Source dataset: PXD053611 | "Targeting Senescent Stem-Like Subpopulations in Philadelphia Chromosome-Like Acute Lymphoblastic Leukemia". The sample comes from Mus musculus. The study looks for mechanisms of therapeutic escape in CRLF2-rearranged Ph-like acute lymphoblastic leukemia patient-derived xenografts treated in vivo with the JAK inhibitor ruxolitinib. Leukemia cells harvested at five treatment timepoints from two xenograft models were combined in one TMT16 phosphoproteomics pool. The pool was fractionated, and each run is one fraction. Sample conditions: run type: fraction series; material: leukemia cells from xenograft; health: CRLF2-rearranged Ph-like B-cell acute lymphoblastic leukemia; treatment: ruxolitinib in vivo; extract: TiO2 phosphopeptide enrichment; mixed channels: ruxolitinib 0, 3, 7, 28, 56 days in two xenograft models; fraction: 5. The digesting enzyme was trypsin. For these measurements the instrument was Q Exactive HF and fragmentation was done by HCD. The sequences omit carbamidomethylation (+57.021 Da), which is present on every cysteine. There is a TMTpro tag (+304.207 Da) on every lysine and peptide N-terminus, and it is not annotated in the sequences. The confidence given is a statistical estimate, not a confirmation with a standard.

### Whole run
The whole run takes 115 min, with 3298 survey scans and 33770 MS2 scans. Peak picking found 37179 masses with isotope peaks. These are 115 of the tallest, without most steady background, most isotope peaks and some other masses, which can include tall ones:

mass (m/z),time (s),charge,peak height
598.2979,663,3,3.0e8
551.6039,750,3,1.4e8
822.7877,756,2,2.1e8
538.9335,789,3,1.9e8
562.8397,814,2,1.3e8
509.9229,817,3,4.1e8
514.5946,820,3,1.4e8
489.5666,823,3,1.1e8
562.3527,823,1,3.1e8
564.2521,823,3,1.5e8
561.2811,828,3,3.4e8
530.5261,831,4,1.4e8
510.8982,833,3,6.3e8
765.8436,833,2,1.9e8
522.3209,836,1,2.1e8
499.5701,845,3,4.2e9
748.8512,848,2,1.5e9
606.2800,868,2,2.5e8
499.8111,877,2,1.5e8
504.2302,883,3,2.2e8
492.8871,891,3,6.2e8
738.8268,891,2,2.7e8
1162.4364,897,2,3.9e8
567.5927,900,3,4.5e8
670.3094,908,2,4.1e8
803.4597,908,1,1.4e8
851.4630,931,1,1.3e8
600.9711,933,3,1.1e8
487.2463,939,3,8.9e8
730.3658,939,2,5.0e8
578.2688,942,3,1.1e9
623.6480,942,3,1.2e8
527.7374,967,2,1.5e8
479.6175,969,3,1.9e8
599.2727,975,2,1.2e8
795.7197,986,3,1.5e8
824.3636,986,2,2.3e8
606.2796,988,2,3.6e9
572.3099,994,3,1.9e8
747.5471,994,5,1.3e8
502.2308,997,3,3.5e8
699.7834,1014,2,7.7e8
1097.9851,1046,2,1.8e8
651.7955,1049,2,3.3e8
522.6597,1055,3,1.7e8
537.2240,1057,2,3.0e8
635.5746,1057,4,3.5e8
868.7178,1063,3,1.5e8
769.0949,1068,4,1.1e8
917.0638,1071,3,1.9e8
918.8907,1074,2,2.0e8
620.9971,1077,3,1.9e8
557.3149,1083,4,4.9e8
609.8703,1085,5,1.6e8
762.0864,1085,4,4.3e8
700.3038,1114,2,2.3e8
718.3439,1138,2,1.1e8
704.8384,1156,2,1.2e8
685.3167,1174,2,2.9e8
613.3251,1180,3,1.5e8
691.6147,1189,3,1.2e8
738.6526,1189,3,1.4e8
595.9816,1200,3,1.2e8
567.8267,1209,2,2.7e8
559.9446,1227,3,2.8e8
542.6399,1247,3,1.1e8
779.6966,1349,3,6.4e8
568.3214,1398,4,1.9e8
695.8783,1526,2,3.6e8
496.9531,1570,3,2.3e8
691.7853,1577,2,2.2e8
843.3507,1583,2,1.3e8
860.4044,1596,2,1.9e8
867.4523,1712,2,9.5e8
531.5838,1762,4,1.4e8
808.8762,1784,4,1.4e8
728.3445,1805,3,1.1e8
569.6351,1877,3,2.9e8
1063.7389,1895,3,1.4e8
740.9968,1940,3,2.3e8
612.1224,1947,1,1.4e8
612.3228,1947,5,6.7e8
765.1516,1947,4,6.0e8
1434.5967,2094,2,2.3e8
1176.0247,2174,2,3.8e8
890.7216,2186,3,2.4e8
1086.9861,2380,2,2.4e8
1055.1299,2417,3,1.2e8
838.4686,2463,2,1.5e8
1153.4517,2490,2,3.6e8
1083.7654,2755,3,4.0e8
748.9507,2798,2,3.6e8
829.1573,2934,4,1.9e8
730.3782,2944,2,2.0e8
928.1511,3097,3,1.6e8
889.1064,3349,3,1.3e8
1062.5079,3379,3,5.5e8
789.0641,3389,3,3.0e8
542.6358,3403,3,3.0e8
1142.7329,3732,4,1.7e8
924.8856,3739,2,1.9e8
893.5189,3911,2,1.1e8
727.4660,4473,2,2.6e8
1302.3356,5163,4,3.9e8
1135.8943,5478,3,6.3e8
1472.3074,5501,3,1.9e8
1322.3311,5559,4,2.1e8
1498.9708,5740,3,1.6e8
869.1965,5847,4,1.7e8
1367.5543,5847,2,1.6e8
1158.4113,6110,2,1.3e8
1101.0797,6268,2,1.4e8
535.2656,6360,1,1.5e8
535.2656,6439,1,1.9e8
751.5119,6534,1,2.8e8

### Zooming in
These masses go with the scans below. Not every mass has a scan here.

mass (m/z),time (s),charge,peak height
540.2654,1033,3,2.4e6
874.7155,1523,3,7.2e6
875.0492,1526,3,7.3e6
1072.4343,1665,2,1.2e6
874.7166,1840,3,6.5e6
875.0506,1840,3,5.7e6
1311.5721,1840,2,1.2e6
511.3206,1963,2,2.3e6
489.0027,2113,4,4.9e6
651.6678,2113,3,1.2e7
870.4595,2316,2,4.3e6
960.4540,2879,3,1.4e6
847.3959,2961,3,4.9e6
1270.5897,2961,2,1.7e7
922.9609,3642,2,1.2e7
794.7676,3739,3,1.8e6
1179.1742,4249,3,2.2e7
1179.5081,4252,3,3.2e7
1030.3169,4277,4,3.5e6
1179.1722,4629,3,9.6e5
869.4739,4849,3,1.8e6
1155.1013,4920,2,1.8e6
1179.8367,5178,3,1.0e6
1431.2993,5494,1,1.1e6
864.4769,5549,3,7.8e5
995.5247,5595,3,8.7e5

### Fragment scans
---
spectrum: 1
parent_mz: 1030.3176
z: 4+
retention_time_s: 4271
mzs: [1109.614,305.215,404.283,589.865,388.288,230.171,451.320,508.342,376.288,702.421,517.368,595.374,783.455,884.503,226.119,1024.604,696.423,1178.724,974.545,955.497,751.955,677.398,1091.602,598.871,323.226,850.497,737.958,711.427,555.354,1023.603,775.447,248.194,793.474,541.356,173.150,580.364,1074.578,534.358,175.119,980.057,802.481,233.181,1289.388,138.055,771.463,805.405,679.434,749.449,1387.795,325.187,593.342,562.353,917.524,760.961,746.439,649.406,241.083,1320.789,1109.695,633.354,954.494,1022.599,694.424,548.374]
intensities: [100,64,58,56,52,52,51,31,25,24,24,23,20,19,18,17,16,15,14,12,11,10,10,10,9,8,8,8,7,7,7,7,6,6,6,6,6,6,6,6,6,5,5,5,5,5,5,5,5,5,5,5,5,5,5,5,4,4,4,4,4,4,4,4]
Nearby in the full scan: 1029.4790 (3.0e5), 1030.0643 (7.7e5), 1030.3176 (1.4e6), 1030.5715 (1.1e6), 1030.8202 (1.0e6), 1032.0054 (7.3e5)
Annotation: 451.320 y1 | 508.342 y2 | 595.374 y3 | 696.423 y4 | 783.455 y5 | 884.503 y6 | 1109.614 y8 | 771.463 y9^2 | 980.057 y13^2 | 404.283 b1 | 517.368 b2 | 677.398 b3 | 1109.695 b4 | 555.354 b4^2 | 1091.602 y8-H2O | 1178.724 b5-H3PO4 | 589.865 b5-H3PO4^2 | 702.421 b7-H3PO4^2 | 751.955 b8-H3PO4^2 | 802.481 b9-H3PO4^2 | 917.524 b11-H3PO4^2 | 974.545 b12-H3PO4^2 | 376.288 a1 | 649.406 a3 | 226.119 PQ internal | 325.187 PQV internal | 534.358 TK internal | 593.342 CK internal | 749.449 TNTK internal | 305.215 cleaved tag
What it could be:
1) VLCKS[Phospho]PQVTTENITTNTKPQTSTSGK at M+1 (confidence 0.98)

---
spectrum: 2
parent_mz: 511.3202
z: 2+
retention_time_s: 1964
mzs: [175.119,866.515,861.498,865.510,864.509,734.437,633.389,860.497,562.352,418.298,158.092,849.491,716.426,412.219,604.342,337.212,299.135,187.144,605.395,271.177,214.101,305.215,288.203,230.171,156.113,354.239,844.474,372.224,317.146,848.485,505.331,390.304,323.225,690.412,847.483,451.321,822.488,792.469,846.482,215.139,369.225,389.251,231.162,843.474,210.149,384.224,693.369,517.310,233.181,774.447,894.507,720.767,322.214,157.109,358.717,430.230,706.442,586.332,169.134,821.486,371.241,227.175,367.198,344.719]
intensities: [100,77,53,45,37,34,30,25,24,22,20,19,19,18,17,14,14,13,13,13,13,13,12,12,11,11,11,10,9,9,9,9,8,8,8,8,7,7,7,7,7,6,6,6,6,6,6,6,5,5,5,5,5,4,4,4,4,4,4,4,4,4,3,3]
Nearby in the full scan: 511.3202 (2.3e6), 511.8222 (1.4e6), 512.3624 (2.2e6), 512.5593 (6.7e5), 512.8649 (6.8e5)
Annotation: 175.119 y1 | 288.203 y2 | 389.251 y3 | 517.310 y5 | 604.342 y6 | 418.298 b1 | 505.331 b2 | 562.352 b3 | 633.389 b4 | 734.437 b5 | 157.109 y1-H2O | 158.092 y1-NH3 | 271.177 y2-NH3 | 371.241 y3-H2O | 372.224 y3-NH3 | 586.332 y6-H2O | 716.426 b5-H2O | 390.304 a1 | 605.395 a4 | 706.442 a5 | 317.146 SGAT internal | 305.215 cleaved tag
What it could be:
1) LSGATIR (confidence 0.45)
2) LSGATLR (confidence 0.45)
Leucine and isoleucine cannot be told apart here.

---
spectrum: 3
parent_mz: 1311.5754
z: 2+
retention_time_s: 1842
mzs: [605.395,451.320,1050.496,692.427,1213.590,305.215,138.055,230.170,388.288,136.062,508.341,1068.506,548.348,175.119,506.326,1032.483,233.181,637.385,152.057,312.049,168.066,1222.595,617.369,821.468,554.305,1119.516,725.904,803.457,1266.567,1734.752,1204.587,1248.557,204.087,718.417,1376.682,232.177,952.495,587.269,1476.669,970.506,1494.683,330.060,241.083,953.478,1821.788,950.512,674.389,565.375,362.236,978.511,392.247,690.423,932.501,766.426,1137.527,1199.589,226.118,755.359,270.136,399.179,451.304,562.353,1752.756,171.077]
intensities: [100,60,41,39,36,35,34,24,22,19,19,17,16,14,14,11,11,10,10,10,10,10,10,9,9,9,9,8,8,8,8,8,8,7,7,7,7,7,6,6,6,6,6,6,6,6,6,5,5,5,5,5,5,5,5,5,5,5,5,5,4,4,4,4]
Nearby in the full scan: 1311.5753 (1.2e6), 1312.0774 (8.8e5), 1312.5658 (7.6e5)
Annotation: 451.320 y1 | 508.341 y2 | 605.395 y3 | 392.247 b1 | 548.348 b2 | 953.478 b6 | 1068.506 b7 | 755.359 y4-NH3 | 803.457 y5-H3PO4 | 932.501 y6-H3PO4 | 617.369 b3-H2O | 718.417 b4-H2O | 1050.496 b7-H2O | 1137.527 b8-H3PO4 | 1266.567 b9-H3PO4 | 1494.683 b11-H3PO4 | 1752.756 b13-H3PO4 | 305.215 cleaved tag
What it could be:
1) SRSTCGDS[Phospho]EVEEES[Phospho]PGK (confidence 0.60)
2) SRS[Phospho]TCGDS[Phospho]EVEEESPGK (confidence 0.20)
3) SRS[Phospho]TCGDSEVEEES[Phospho]PGK (confidence 0.10)
4) SRST[Phospho]CGDS[Phospho]EVEEESPGK (confidence 0.05)
Too few site-determining ions to place the modification firmly.

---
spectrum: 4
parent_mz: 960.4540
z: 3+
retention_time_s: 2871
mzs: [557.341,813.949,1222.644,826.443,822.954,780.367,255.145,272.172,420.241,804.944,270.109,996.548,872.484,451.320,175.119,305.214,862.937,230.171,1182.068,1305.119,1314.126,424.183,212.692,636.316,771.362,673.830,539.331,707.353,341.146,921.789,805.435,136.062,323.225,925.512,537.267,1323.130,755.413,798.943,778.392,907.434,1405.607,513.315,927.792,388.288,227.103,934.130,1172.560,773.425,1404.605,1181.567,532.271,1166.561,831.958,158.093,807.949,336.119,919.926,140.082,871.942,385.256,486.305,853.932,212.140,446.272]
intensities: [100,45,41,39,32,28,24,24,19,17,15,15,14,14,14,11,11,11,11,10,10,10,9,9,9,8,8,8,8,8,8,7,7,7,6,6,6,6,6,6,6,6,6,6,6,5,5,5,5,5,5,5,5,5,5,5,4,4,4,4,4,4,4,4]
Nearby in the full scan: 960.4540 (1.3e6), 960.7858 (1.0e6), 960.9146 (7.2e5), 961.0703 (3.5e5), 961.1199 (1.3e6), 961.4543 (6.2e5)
Annotation: 175.119 y1 | 272.172 y2 | 385.256 y3 | 486.305 y4 | 557.341 y5 | 826.443 y8 | 925.512 y9 | 996.548 y10 | 1222.644 y12 | 420.241 b1 | 636.316 b3 | 707.353 b4 | 778.392 b5 | 907.434 b6 | 532.271 b7^2 | 673.830 b10^2 | 158.093 y1-NH3 | 255.145 y2-NH3 | 539.331 y5-H2O | 1181.567 y24-H3PO4^2 | 780.367 b13-H3PO4^2 | 927.792 parent-H3PO4^3 | 227.103 PE internal | 270.109 PGD internal | 341.146 GPEG internal | 305.214 cleaved tag | 1182.068 y24-H3PO4^2 iso1
What it could be:
1) DSEAAERGPEGSS[Phospho]PEAVPGDATIPR (confidence 0.95)
2) DSEAAERGPEGS[Phospho]SPEAVPGDATIPR (confidence 0.05)
Too few site-determining ions to place the modification firmly.

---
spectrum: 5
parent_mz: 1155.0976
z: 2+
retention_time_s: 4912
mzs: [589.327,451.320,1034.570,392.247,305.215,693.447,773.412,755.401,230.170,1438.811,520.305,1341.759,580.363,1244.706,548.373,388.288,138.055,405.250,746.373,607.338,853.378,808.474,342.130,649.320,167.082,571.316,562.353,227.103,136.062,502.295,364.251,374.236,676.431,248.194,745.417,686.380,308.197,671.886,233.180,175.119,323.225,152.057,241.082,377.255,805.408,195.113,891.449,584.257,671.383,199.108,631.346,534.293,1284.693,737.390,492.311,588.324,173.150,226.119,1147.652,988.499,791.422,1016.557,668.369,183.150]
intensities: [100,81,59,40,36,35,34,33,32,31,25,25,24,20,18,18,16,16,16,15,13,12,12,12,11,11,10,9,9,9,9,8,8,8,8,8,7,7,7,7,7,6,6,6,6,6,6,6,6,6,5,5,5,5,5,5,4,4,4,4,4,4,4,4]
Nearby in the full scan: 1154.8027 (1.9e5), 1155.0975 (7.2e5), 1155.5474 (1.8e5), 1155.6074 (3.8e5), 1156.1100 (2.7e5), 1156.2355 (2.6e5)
Annotation: 451.320 y1 | 580.363 y2 | 693.447 y3 | 808.474 y4 | 1034.570 y6 | 1147.652 y7 | 1244.706 y8 | 1341.759 y9 | 671.383 y9^2 | 1438.811 y10 | 392.247 b1 | 520.305 b2 | 562.353 y2-H2O | 1016.557 y6-H2O | 502.295 b2-H2O | 589.327 b3-H3PO4 | 686.380 b4-H3PO4 | 773.412 b5-H3PO4 | 853.378 b5-H2O | 364.251 a1 | 492.311 a2 | 195.113 PP internal | 199.108 PE-CO internal | 227.103 PE internal | 308.197 PPL internal | 342.130 PED internal | 405.250 PPPL internal | 534.293 PPLPE internal | 584.257 PEDLE internal | 631.346 PPPLPE internal | 649.320 PPLPED internal | 305.215 cleaved tag | 671.886 y9^2 iso1
What it could be:
1) SQS[Phospho]PSPPPLPEDLEK (confidence 0.90)
2) SQSPS[Phospho]PPPLPEDLEK (confidence 0.05)
Too few site-determining ions to place the modification firmly.

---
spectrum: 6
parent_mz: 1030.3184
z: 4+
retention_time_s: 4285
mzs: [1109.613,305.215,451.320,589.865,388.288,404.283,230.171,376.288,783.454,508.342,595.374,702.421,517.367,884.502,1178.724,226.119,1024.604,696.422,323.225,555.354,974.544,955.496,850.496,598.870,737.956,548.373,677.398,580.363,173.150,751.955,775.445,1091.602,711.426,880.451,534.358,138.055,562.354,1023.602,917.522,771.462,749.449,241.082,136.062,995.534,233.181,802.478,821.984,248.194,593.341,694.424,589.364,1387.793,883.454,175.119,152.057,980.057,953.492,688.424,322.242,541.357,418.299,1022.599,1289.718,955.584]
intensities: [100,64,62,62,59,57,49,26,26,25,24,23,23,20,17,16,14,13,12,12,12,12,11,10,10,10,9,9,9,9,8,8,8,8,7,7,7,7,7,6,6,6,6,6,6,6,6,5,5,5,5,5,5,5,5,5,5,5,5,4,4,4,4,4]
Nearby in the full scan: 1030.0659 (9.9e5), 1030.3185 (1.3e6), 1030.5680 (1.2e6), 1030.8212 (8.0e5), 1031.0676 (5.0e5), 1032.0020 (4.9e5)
Annotation: 451.320 y1 | 508.342 y2 | 595.374 y3 | 696.422 y4 | 783.454 y5 | 884.502 y6 | 1109.613 y8 | 771.462 y9^2 | 821.984 y10^2 | 980.057 y13^2 | 404.283 b1 | 517.367 b2 | 677.398 b3 | 555.354 b4^2 | 995.534 y7-NH3 | 1091.602 y8-H2O | 1178.724 b5-H3PO4 | 589.865 b5-H3PO4^2 | 702.421 b7-H3PO4^2 | 751.955 b8-H3PO4^2 | 802.478 b9-H3PO4^2 | 917.522 b11-H3PO4^2 | 974.544 b12-H3PO4^2 | 376.288 a1 | 226.119 PQ internal | 534.358 TK internal | 593.341 CK internal | 749.449 TNTK internal | 305.215 cleaved tag
What it could be:
1) VLCKS[Phospho]PQVTTENITTNTKPQTSTSGK at M+1 (confidence 0.99)

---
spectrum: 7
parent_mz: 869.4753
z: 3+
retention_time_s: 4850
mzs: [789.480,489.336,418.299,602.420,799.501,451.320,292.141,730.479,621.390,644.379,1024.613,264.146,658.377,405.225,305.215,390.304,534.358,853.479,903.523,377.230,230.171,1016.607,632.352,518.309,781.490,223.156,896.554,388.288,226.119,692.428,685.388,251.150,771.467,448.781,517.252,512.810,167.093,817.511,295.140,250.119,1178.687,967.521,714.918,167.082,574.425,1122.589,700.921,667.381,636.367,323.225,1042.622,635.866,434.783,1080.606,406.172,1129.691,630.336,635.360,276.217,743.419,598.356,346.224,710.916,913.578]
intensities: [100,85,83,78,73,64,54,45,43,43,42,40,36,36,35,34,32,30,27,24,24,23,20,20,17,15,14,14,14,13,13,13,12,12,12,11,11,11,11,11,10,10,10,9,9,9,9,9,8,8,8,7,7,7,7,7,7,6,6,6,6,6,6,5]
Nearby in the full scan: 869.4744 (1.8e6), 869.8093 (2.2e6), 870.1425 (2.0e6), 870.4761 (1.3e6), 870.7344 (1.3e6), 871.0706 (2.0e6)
Annotation: 451.320 y1 | 598.356 y2 | 685.388 y3 | 853.479 y5 | 967.521 y6 | 1080.606 y7 | 418.299 b1 | 489.336 b2 | 602.420 b3 | 730.479 b4 | 1122.589 b7 | 534.358 y2-CH4SO | 621.390 y3-CH4SO | 667.381 y3-H2O | 692.428 y4-CH4SO | 789.480 y5-CH4SO | 903.523 y6-CH4SO | 1016.607 y7-CH4SO | 1129.691 y8-CH4SO | 799.501 b5-H3PO4 | 896.554 b6-H3PO4 | 1024.613 b7-H3PO4 | 1178.687 b9-H3PO4 | 658.377 b10-H3PO4^2 | 714.918 b11-H3PO4^2 | 771.467 b12-H3PO4^2 | 390.304 a1 | 574.425 a3 | 223.156 HI-CO internal | 226.119 PQ internal | 251.150 HI internal | 292.141 PGH internal | 405.225 PGHI internal | 517.252 PQPGH internal | 518.309 PGHII internal | 630.336 PQPGHI internal | 632.352 PGHIIN internal | 305.215 cleaved tag
What it could be:
1) IALQS[Phospho]PQPGHIINPASM[Oxidation]K (confidence 0.99)

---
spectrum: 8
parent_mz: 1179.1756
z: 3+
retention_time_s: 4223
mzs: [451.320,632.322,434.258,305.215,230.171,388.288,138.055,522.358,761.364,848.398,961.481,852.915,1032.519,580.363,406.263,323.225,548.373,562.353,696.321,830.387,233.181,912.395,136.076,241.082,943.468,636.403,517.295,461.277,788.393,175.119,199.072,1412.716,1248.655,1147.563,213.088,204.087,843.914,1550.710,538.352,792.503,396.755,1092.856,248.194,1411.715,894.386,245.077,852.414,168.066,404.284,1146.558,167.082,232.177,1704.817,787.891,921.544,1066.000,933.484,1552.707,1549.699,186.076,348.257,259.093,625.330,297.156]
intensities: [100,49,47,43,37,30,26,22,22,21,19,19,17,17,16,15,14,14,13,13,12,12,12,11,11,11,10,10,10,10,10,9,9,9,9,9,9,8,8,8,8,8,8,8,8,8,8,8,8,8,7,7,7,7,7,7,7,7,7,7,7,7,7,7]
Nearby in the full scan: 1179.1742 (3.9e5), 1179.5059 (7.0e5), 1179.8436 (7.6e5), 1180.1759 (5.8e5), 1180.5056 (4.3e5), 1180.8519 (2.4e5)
Annotation: 451.320 y1 | 522.358 y2 | 636.403 y3 | 792.503 y4 | 396.755 y4^2 | 921.544 y5 | 461.277 y5^2 | 434.258 b1 | 696.321 b3 | 912.395 b5 | 1248.655 y8-H3PO4 | 1411.715 y9-H3PO4 | 787.891 y10-H3PO4^2 | 852.414 y11-H3PO4^2 | 517.295 b2-CH4SO | 632.322 b3-CH4SO | 761.364 b4-CH4SO | 848.398 b5-CH4SO | 894.386 b5-H2O | 961.481 b6-CH4SO | 1032.519 b7-CH4SO | 1146.558 b8-CH4SO | 406.263 a1 | 136.076 imm(Y) | 305.215 cleaved tag | 788.393 y10-H3PO4^2 iso1 | 1147.563 b8-CH4SO iso1 | 1412.716 y9-H3PO4 iso1
What it could be:
1) EM[Oxidation]DESLANLS[Phospho]EDEYYS[Phospho]EEERNAK (confidence 0.85)
2) EM[Oxidation]DES[Phospho]LANLSEDEYYS[Phospho]EEERNAK (confidence 0.10)
Too few site-determining ions to place the modification firmly.

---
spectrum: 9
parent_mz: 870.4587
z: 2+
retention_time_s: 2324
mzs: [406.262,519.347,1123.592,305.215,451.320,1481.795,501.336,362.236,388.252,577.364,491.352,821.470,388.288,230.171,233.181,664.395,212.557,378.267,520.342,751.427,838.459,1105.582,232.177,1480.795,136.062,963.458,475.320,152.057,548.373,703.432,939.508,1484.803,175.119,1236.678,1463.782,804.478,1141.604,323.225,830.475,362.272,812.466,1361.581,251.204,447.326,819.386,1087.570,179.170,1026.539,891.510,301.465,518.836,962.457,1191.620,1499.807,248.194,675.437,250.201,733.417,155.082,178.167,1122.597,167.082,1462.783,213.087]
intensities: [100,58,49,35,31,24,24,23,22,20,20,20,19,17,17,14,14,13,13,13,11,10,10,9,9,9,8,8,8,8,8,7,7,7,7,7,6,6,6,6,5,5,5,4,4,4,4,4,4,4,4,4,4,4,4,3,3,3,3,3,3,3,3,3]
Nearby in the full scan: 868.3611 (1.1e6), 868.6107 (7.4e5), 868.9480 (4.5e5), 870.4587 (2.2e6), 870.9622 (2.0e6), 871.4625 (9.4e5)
Annotation: 451.320 y1 | 406.262 b1 | 519.347 b2 | 703.432 b4 | 804.478 b5 | 891.510 b6 | 1122.597 b9 | 520.342 y2-H3PO4 | 577.364 y3-H3PO4 | 664.395 y4-H3PO4 | 751.427 y5-H3PO4 | 838.459 y6-H3PO4 | 939.508 y7-H3PO4 | 1026.539 y8-H3PO4 | 1123.592 y9-H3PO4 | 1236.678 y10-H3PO4 | 501.336 b2-H2O | 1191.620 b10-H3PO4 | 378.267 a1 | 491.352 a2 | 675.437 a4 | 821.470 parent-H3PO4^2 | 305.215 cleaved tag
What it could be:
1) TLPSTSSSGS[Phospho]K (confidence 0.99)

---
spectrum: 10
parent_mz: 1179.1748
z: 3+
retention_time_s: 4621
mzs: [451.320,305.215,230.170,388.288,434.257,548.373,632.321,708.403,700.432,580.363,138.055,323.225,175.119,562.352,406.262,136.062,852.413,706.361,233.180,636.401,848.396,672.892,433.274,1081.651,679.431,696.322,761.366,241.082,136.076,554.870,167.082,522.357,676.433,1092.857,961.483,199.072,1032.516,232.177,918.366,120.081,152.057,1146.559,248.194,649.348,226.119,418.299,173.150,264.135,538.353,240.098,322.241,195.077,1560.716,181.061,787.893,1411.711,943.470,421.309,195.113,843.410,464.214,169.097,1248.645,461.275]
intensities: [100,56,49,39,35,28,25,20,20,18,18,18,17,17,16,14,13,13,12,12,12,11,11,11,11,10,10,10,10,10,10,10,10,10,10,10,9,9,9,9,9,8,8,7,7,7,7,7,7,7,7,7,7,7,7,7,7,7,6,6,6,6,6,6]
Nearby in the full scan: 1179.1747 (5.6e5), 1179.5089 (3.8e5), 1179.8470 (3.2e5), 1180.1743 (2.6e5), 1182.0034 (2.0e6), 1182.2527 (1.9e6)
Same precursor as scan 8, but 7 min later. A modification may sit on another residue here, which would move the fragments between the two sites. The peaks in common include that scan's b1, b3, y1, y2, y3 and y5^2.
Annotation: 451.320 y1 | 522.357 y2 | 636.401 y3 | 461.275 y5^2 | 434.257 b1 | 696.322 b3 | 1248.645 y8-H3PO4 | 1411.711 y9-H3PO4 | 706.361 y9-H3PO4^2 | 787.893 y10-H3PO4^2 | 852.413 y11-H3PO4^2 | 632.321 b3-CH4SO | 761.366 b4-CH4SO | 406.262 a1 | 136.076 imm(Y) | 305.215 cleaved tag
What it could be:
1) EM[Oxidation]DES[Phospho]LANLSEDEYYS[Phospho]EEERNAK (confidence 0.85)
2) EM[Oxidation]DESLANLS[Phospho]EDEYYS[Phospho]EEERNAK (confidence 0.05)
Too few site-determining ions to place the modification firmly.

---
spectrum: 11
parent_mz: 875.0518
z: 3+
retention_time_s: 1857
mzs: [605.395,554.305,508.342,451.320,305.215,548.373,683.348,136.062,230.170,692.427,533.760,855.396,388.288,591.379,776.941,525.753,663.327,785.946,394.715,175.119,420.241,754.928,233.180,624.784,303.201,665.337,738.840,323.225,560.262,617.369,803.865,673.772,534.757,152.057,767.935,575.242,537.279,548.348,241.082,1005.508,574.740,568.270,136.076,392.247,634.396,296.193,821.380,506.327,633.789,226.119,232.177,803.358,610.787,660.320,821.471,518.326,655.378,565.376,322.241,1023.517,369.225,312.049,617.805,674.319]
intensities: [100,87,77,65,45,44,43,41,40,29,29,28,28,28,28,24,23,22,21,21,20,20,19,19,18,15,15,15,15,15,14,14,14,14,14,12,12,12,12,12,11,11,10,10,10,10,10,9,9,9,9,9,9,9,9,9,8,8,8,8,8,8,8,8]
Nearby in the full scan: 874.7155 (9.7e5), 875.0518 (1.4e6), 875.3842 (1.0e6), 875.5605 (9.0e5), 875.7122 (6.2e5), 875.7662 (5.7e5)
Annotation: 451.320 y1 | 508.342 y2 | 605.395 y3 | 303.201 y3^2 | 692.427 y4 | 821.471 y5 | 392.247 b1 | 548.348 b2 | 574.740 b7^2 | 617.369 b3-H3PO4 | 525.753 b7-H3PO4^2 | 673.772 b9-H3PO4^2 | 305.215 cleaved tag | 575.242 b7^2 iso1
What it could be:
1) SRS[Phospho]TCGDS[Phospho]EVEEESPGK at M+1 (confidence 0.85)
2) SRST[Phospho]CGDS[Phospho]EVEEESPGK at M+1 (confidence 0.10)
Too few site-determining ions to place the modification firmly.

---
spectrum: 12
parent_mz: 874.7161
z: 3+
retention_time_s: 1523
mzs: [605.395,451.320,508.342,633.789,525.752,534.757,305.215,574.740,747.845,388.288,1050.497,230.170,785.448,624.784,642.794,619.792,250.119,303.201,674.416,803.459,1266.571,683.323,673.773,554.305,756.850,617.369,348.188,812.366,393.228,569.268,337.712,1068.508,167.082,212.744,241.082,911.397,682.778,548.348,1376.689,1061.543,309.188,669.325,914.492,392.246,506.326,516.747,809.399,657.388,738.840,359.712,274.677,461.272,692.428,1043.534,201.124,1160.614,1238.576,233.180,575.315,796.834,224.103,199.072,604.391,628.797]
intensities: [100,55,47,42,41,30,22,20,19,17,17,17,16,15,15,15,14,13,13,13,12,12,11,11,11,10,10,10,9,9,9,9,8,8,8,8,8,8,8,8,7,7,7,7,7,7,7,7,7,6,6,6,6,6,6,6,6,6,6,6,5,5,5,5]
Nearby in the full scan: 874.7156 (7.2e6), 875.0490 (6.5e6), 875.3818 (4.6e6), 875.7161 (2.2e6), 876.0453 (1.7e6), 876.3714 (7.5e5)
Annotation: 451.320 y1 | 508.342 y2 | 605.395 y3 | 303.201 y3^2 | 392.246 b1 | 548.348 b2 | 274.677 b2^2 | 574.740 b7^2 | 682.778 b9^2 | 796.834 b11^2 | 674.416 y4-H3PO4 | 337.712 y4-H3PO4^2 | 803.459 y5-H3PO4 | 1061.543 y7-H3PO4 | 1160.614 y8-H3PO4 | 1376.689 y10-H3PO4 | 617.369 b3-H3PO4 | 309.188 b3-H3PO4^2 | 359.712 b4-H3PO4^2 | 1050.497 b7-H3PO4 | 525.752 b7-H3PO4^2 | 569.268 b8-H3PO4^2 | 1266.571 b9-H3PO4 | 633.789 b9-H3PO4^2 | 673.773 b9-H2O^2 | 683.323 b10-H3PO4^2 | 747.845 b11-H3PO4^2 | 812.366 b12-H3PO4^2 | 305.215 cleaved tag
What it could be:
1) SRS[Phospho]TCGDSEVEEES[Phospho]PGK (confidence 0.95)

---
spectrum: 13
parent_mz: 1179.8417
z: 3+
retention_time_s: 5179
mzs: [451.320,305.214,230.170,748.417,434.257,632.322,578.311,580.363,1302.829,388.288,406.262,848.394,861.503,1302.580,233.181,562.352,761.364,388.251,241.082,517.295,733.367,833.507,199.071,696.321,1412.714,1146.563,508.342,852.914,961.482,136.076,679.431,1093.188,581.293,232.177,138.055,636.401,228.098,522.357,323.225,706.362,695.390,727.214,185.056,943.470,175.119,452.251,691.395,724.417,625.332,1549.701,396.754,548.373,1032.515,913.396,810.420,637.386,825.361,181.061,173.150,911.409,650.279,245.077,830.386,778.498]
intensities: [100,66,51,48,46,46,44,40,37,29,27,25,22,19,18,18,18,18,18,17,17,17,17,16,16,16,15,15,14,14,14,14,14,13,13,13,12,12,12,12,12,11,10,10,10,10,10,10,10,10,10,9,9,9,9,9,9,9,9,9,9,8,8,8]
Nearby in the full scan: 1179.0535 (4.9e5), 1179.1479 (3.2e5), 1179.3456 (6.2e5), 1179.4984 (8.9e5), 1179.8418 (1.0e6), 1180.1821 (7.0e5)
Annotation: 451.320 y1 | 522.357 y2 | 636.401 y3 | 396.754 y4^2 | 434.257 b1 | 581.293 b2 | 696.321 b3 | 825.361 b4 | 706.362 y9-H3PO4^2 | 517.295 b2-CH4SO | 632.322 b3-CH4SO | 761.364 b4-CH4SO | 406.262 a1 | 136.076 imm(Y) | 305.214 cleaved tag
What it could be:
1) EM[Oxidation]DES[Phospho]LANLSEDEYYS[Phospho]EEERNAK at M+2 (confidence 0.50)
2) EM[Oxidation]DES[Phospho]LANLSEDEYY[Phospho]SEEERNAK at M+2 (confidence 0.15)
3) EM[Oxidation]DES[Phospho]LANLS[Phospho]EDEYYSEEERNAK at M+2 (confidence 0.15)
4) EM[Oxidation]DES[Phospho]LANLSEDEY[Phospho]YSEEERNAK at M+2 (confidence 0.10)
Too few site-determining ions to place the modification firmly.

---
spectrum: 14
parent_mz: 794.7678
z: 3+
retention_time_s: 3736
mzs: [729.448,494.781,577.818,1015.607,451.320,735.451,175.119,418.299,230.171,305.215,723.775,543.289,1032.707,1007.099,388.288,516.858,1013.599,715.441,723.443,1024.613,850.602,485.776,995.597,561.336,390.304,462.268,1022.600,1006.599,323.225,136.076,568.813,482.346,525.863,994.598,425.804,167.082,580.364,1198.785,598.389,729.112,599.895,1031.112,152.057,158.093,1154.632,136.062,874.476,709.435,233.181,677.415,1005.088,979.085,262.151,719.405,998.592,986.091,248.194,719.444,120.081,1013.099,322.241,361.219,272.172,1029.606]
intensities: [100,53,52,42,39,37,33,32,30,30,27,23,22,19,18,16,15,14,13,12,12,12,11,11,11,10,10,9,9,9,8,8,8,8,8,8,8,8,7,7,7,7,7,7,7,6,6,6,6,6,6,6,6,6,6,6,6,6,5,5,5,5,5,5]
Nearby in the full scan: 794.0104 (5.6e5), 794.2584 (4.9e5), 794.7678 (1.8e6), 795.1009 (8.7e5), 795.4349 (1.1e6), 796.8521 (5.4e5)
Annotation: 175.119 y1 | 262.151 y2 | 361.219 y3 | 462.268 y4 | 561.336 y5 | 494.781 y9^2 | 418.299 b1 | 850.602 b2 | 425.804 b2^2 | 482.346 b3^2 | 158.093 y1-NH3 | 874.476 y8-NH3 | 485.776 y9-H2O^2 | 1154.632 y11-H3PO4 | 577.818 y11-H3PO4^2 | 1032.707 b4-H3PO4 | 516.858 b4-H3PO4^2 | 390.304 a1 | 305.215 cleaved tag
What it could be:
1) LKLS[Phospho]PS[Phospho]PSSRVTVSR (confidence 0.95)

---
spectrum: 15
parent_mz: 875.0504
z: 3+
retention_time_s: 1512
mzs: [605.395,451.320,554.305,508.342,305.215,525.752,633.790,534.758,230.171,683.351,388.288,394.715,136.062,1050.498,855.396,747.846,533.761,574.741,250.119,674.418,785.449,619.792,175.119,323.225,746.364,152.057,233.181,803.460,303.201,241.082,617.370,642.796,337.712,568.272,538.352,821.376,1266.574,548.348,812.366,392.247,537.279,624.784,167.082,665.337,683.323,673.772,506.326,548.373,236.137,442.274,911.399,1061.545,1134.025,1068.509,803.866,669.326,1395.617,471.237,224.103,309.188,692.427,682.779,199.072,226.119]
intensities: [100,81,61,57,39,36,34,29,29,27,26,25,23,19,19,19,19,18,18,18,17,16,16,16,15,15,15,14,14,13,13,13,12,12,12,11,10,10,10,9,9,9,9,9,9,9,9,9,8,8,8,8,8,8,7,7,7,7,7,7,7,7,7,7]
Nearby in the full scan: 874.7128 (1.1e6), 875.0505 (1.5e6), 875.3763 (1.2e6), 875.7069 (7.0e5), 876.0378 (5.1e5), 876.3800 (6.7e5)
Annotation: 451.320 y1 | 508.342 y2 | 605.395 y3 | 303.201 y3^2 | 392.247 b1 | 548.348 b2 | 574.741 b7^2 | 682.779 b9^2 | 674.418 y4-H3PO4 | 337.712 y4-H3PO4^2 | 803.460 y5-H3PO4 | 1061.545 y7-H3PO4 | 746.364 y11-H3PO4^2 | 617.370 b3-H3PO4 | 309.188 b3-H3PO4^2 | 1050.498 b7-H3PO4 | 525.752 b7-H3PO4^2 | 1266.574 b9-H3PO4 | 633.790 b9-H3PO4^2 | 673.772 b9-H2O^2 | 683.323 b10-H3PO4^2 | 747.846 b11-H3PO4^2 | 812.366 b12-H3PO4^2 | 305.215 cleaved tag
What it could be:
1) SRS[Phospho]TCGDSEVEEES[Phospho]PGK at M+1 (confidence 0.95)

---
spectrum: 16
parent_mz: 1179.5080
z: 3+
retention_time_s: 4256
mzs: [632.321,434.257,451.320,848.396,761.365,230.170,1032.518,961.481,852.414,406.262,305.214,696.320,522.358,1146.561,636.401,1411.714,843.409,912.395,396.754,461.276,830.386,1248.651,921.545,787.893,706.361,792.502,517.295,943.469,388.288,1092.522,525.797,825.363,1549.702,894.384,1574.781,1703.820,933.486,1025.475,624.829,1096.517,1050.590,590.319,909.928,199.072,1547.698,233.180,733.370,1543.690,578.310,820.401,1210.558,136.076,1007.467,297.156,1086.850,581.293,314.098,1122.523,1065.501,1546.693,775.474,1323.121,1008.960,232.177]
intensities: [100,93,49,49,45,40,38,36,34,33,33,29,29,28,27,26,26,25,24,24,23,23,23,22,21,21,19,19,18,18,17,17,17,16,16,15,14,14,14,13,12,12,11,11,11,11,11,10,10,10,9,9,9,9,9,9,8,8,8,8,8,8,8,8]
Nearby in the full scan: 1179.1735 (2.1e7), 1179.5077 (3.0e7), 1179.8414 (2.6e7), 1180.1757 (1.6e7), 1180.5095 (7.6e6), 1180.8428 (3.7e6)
Annotation: 451.320 y1 | 522.358 y2 | 636.401 y3 | 792.502 y4 | 396.754 y4^2 | 921.545 y5 | 461.276 y5^2 | 1050.590 y6 | 525.797 y6^2 | 590.319 y7^2 | 434.257 b1 | 581.293 b2 | 696.320 b3 | 825.363 b4 | 912.395 b5 | 1025.475 b6 | 1096.517 b7 | 1210.558 b8 | 775.474 y4-NH3 | 1248.651 y8-H3PO4 | 624.829 y8-H3PO4^2 | 1411.714 y9-H3PO4 | 706.361 y9-H3PO4^2 | 1574.781 y10-H3PO4 | 787.893 y10-H3PO4^2 | 1703.820 y11-H3PO4 | 852.414 y11-H3PO4^2 | 909.928 y12-H3PO4^2 | 517.295 b2-CH4SO | 632.321 b3-CH4SO | 761.365 b4-CH4SO | 848.396 b5-CH4SO | 894.384 b5-H2O | 961.481 b6-CH4SO | 1007.467 b6-H2O | 1032.518 b7-CH4SO | 1146.561 b8-CH4SO | 406.262 a1 | 136.076 imm(Y) | 305.214 cleaved tag
What it could be:
1) EM[Oxidation]DESLANLS[Phospho]EDEYYS[Phospho]EEERNAK at M+1 (confidence 0.99)

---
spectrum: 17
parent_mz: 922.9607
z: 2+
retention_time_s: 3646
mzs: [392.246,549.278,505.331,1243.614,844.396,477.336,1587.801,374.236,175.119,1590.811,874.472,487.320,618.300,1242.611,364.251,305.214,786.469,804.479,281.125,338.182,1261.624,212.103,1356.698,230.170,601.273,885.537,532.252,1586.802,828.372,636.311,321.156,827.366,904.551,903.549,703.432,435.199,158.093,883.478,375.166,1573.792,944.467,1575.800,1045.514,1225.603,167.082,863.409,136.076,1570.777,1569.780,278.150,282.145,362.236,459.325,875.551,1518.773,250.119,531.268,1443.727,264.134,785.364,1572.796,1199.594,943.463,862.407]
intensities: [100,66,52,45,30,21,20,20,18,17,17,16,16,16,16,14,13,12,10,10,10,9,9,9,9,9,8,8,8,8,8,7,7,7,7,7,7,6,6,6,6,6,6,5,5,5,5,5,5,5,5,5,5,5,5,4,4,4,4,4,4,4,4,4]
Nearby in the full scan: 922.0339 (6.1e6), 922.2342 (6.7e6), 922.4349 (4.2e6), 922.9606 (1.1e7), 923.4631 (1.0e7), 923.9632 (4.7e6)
Annotation: 175.119 y1 | 338.182 y2 | 549.278 y4 | 392.246 b1 | 505.331 b2 | 703.432 b4 | 804.479 b5 | 903.549 b6 | 158.093 y1-NH3 | 321.156 y2-NH3 | 435.199 y3-NH3 | 531.268 y4-H2O | 532.252 y4-NH3 | 618.300 y5-H3PO4 | 844.396 y7-H3PO4 | 943.463 y8-H3PO4 | 1242.611 y11-H3PO4 | 487.320 b2-H2O | 786.469 b5-H2O | 885.537 b6-H2O | 364.251 a1 | 477.336 a2 | 875.551 a6 | 212.103 PN internal | 375.166 PNY internal | 136.076 imm(Y) | 305.214 cleaved tag | 904.551 b6 iso1
What it could be:
1) SLPTTVPES[Phospho]PNYR (confidence 0.99)

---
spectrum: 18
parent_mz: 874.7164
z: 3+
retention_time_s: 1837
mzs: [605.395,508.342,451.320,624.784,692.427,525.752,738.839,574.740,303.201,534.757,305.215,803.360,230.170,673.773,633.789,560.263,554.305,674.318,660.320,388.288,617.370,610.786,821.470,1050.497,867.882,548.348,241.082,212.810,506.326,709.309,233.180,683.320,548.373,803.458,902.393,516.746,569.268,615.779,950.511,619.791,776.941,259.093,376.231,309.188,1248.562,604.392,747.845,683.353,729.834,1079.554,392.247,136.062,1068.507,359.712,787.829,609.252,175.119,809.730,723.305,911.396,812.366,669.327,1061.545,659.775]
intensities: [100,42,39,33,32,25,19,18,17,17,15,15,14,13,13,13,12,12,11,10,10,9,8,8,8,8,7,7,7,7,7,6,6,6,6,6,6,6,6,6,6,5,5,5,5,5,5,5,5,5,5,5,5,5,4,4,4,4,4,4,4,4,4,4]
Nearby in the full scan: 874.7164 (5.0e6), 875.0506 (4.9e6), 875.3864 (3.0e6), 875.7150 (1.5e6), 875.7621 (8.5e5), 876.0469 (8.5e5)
Same precursor as scan 12, but 5 min later. A modification may sit on another residue here, which would move the fragments between the two sites. The peaks in common include that scan's b1, b2, b7^2, y1, y2, y3 and y3^2.
Annotation: 451.320 y1 | 508.342 y2 | 605.395 y3 | 303.201 y3^2 | 692.427 y4 | 821.470 y5 | 950.511 y6 | 1079.554 y7 | 392.247 b1 | 548.348 b2 | 574.740 b7^2 | 803.458 y5-H2O | 1061.545 y7-H2O | 617.370 b3-H3PO4 | 309.188 b3-H3PO4^2 | 359.712 b4-H3PO4^2 | 1050.497 b7-H3PO4 | 525.752 b7-H3PO4^2 | 609.252 b8-H3PO4^2 | 673.773 b9-H3PO4^2 | 723.305 b10-H3PO4^2 | 787.829 b11-H3PO4^2 | 241.082 EE-H2O internal | 259.093 EE internal | 305.215 cleaved tag
What it could be:
1) SRS[Phospho]TCGDS[Phospho]EVEEESPGK (confidence 0.95)

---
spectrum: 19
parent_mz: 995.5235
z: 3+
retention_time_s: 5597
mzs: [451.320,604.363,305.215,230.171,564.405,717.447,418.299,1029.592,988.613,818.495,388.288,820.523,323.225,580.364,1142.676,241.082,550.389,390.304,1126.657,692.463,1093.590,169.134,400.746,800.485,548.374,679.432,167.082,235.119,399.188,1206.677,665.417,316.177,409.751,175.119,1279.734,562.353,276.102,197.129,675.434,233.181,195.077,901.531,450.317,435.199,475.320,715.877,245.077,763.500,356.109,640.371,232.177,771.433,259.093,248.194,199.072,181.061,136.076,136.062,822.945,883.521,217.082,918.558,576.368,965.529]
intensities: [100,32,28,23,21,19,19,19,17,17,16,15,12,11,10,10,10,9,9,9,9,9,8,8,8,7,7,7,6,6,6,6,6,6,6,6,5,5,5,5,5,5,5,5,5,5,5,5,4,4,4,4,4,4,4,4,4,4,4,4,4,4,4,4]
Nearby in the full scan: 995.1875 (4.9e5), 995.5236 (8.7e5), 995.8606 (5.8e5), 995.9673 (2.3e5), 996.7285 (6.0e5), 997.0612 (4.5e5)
Annotation: 451.320 y1 | 564.405 y2 | 692.463 y3 | 763.500 y4 | 820.523 y5 | 988.613 y7 | 418.299 b1 | 475.320 b2 | 604.363 b3 | 717.447 b4 | 818.495 b5 | 965.529 b6 | 1093.590 b7 | 1206.677 b8 | 675.434 y3-NH3 | 800.485 b5-H2O | 901.531 b6-CH4SO | 1029.592 b7-CH4SO | 1142.676 b8-CH4SO | 1279.734 b9-CH4SO | 390.304 a1 | 576.368 a3 | 169.134 PV-CO internal | 197.129 PV internal | 235.119 HP internal | 276.102 M[Oxidation]Q internal | 399.188 PVSD internal | 305.215 cleaved tag
What it could be:
1) LGELTM[Oxidation]QLHPVSDSS[Phospho]PAGAQIK at M+1 (confidence 0.70)
2) LGELTM[Oxidation]QLHPVS[Phospho]DSSPAGAQIK at M+1 (confidence 0.15)
3) LGELTM[Oxidation]QLHPVSDS[Phospho]SPAGAQIK at M+1 (confidence 0.15)
Too few site-determining ions to place the modification firmly.

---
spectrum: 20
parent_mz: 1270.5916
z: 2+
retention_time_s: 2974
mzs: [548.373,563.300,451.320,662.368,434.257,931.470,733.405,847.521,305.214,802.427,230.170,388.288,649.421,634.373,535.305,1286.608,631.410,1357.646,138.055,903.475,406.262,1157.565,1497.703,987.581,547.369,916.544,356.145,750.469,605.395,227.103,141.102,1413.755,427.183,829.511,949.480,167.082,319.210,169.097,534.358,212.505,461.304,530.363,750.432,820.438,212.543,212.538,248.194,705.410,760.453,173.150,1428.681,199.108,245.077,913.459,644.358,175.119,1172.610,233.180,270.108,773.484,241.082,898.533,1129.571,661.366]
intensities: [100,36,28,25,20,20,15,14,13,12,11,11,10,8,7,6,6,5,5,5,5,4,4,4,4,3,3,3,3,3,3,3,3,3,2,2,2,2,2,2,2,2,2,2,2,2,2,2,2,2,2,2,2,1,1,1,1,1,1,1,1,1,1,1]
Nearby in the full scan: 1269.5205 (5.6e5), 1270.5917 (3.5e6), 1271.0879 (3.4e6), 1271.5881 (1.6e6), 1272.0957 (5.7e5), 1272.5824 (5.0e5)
Annotation: 451.320 y1 | 548.373 y2 | 649.421 y3 | 750.469 y4 | 847.521 y5 | 434.257 b1 | 563.300 b2 | 662.368 b3 | 733.405 b4 | 530.363 y2-H2O | 631.410 y3-H2O | 829.511 y5-H2O | 916.544 y6-H3PO4 | 987.581 y7-H3PO4 | 1413.755 y11-H3PO4 | 644.358 b3-H2O | 802.427 b5-H3PO4 | 931.470 b6-H3PO4 | 1157.565 b8-H3PO4 | 1286.608 b9-H3PO4 | 1357.646 b10-H3PO4 | 1428.681 b11-H3PO4 | 406.262 a1 | 535.305 a2 | 634.373 a3 | 705.410 a4 | 199.108 PT internal | 227.103 EP internal | 356.145 EPE internal | 427.183 PEEA internal | 305.214 cleaved tag
What it could be:
1) EEVAS[Phospho]EPEEAAS[Phospho]PTTPK (confidence 0.99)

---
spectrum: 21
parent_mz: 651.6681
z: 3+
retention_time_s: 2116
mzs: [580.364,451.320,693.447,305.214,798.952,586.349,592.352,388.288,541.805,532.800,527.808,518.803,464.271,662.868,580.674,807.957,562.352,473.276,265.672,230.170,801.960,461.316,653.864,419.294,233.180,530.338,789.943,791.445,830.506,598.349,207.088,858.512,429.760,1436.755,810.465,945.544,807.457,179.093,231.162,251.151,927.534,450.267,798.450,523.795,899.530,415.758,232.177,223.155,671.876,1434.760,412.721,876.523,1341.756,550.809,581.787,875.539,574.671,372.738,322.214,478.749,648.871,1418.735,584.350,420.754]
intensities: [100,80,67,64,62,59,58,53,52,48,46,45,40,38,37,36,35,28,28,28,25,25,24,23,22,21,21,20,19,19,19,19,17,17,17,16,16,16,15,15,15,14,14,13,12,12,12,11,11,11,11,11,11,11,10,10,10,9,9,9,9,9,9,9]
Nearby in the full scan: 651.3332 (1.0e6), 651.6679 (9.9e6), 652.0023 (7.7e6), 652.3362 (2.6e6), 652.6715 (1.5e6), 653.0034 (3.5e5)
Annotation: 451.320 y1 | 580.364 y2 | 693.447 y3 | 830.506 y4 | 415.758 y4^2 | 461.316 b1 | 231.162 b1^2 | 478.749 b5^2 | 562.352 y2-H2O | 899.530 y5-H3PO4 | 450.267 y5-H3PO4^2 | 530.338 b2-H3PO4 | 265.672 b2-H3PO4^2 | 322.214 b3-H3PO4^2 | 372.738 b4-H3PO4^2 | 412.721 b4-H2O^2 | 858.512 b5-H3PO4 | 429.760 b5-H3PO4^2 | 581.787 b7-H3PO4^2 | 305.214 cleaved tag
What it could be:
1) RS[Phospho]LTNS[Phospho]HLEK (confidence 0.99)

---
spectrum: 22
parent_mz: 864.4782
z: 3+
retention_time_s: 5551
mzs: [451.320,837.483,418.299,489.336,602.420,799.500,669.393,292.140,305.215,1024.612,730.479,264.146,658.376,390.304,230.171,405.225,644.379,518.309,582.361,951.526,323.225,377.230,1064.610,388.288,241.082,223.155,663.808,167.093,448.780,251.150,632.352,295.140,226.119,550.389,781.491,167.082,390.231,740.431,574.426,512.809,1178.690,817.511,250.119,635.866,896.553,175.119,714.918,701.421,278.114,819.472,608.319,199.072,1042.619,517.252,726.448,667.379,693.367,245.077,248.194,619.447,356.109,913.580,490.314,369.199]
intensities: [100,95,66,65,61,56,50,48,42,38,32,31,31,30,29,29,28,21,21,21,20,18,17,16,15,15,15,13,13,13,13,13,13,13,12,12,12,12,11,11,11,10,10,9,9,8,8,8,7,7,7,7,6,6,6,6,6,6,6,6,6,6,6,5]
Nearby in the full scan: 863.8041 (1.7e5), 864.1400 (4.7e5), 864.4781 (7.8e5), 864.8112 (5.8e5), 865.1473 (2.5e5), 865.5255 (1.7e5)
Annotation: 451.320 y1 | 582.361 y2 | 669.393 y3 | 740.431 y4 | 837.483 y5 | 951.526 y6 | 1064.610 y7 | 418.299 b1 | 489.336 b2 | 602.420 b3 | 730.479 b4 | 819.472 y5-H2O | 799.500 b5-H3PO4 | 896.553 b6-H3PO4 | 1024.612 b7-H3PO4 | 1178.690 b9-H3PO4 | 658.376 b10-H3PO4^2 | 714.918 b11-H3PO4^2 | 390.304 a1 | 574.426 a3 | 223.155 HI-CO internal | 226.119 PQ internal | 251.150 HI internal | 292.140 PGH internal | 405.225 PGHI internal | 517.252 PQPGH internal | 518.309 PGHII internal | 632.352 PGHIIN internal | 305.215 cleaved tag
What it could be:
1) IALQS[Phospho]PQPGHIINPASMK at M+1 (confidence 0.99)

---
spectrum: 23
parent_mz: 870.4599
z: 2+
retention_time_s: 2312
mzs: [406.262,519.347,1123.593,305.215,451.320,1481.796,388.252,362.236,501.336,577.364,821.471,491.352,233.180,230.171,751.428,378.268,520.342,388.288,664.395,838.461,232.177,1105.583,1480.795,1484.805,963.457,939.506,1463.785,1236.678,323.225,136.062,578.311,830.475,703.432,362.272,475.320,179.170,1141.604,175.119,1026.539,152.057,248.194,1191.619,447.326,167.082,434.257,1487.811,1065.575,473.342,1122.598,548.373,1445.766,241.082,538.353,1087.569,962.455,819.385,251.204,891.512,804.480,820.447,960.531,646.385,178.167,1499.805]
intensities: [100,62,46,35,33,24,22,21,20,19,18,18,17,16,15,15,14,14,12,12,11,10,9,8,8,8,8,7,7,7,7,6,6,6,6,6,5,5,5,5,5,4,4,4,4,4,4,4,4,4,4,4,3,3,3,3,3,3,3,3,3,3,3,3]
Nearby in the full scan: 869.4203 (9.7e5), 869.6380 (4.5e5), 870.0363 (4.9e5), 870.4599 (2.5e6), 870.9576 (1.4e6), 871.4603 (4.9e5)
The same precursor as scan 9 and at about the same time. Recurring here: that scan's b1, b2, b4, b5, b6, b9 and y1.
Annotation: 451.320 y1 | 406.262 b1 | 519.347 b2 | 703.432 b4 | 804.480 b5 | 891.512 b6 | 1065.575 b8 | 1122.598 b9 | 520.342 y2-H3PO4 | 577.364 y3-H3PO4 | 664.395 y4-H3PO4 | 751.428 y5-H3PO4 | 838.461 y6-H3PO4 | 939.506 y7-H3PO4 | 1026.539 y8-H3PO4 | 1123.593 y9-H3PO4 | 1236.678 y10-H3PO4 | 501.336 b2-H2O | 960.531 b7-H2O | 1191.619 b10-H3PO4 | 378.268 a1 | 491.352 a2 | 821.471 parent-H3PO4^2 | 305.215 cleaved tag
What it could be:
1) TLPSTSSSGS[Phospho]K (confidence 0.99)

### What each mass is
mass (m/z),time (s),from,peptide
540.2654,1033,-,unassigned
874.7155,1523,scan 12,SRS[Phospho]TCGDSEVEEES[Phospho]PGK
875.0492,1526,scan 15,SRS[Phospho]TCGDSEVEEES[Phospho]PGK at M+1
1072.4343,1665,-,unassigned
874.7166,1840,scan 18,SRS[Phospho]TCGDS[Phospho]EVEEESPGK
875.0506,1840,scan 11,SRS[Phospho]TCGDS[Phospho]EVEEESPGK at M+1 (site uncertain)
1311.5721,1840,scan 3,SRSTCGDS[Phospho]EVEEES[Phospho]PGK (site uncertain)
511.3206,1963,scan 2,LSGATIR (I or L uncertain)
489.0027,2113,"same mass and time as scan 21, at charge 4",RS[Phospho]LTNS[Phospho]HLEK
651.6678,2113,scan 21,RS[Phospho]LTNS[Phospho]HLEK
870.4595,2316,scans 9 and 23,TLPSTSSSGS[Phospho]K
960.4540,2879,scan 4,DSEAAERGPEGSS[Phospho]PEAVPGDATIPR (site uncertain)
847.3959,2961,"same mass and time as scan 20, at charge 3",EEVAS[Phospho]EPEEAAS[Phospho]PTTPK
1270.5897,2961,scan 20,EEVAS[Phospho]EPEEAAS[Phospho]PTTPK
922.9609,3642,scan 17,SLPTTVPES[Phospho]PNYR
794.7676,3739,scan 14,LKLS[Phospho]PS[Phospho]PSSRVTVSR
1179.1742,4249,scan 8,EM[Oxidation]DESLANLS[Phospho]EDEYYS[Phospho]EEERNAK (site uncertain)
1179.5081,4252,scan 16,EM[Oxidation]DESLANLS[Phospho]EDEYYS[Phospho]EEERNAK at M+1
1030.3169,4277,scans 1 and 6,VLCKS[Phospho]PQVTTENITTNTKPQTSTSGK at M+1
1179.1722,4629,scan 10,EM[Oxidation]DES[Phospho]LANLSEDEYYS[Phospho]EEERNAK (site uncertain)
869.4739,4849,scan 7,IALQS[Phospho]PQPGHIINPASM[Oxidation]K
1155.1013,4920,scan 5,SQS[Phospho]PSPPPLPEDLEK (site uncertain)
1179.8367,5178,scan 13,EM[Oxidation]DES[Phospho]LANLSEDEYYS[Phospho]EEERNAK at M+2 (site uncertain)
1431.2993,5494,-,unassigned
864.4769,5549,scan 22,IALQS[Phospho]PQPGHIINPASMK at M+1
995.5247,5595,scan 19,LGELTM[Oxidation]QLHPVSDSS[Phospho]PAGAQIK at M+1 (site uncertain)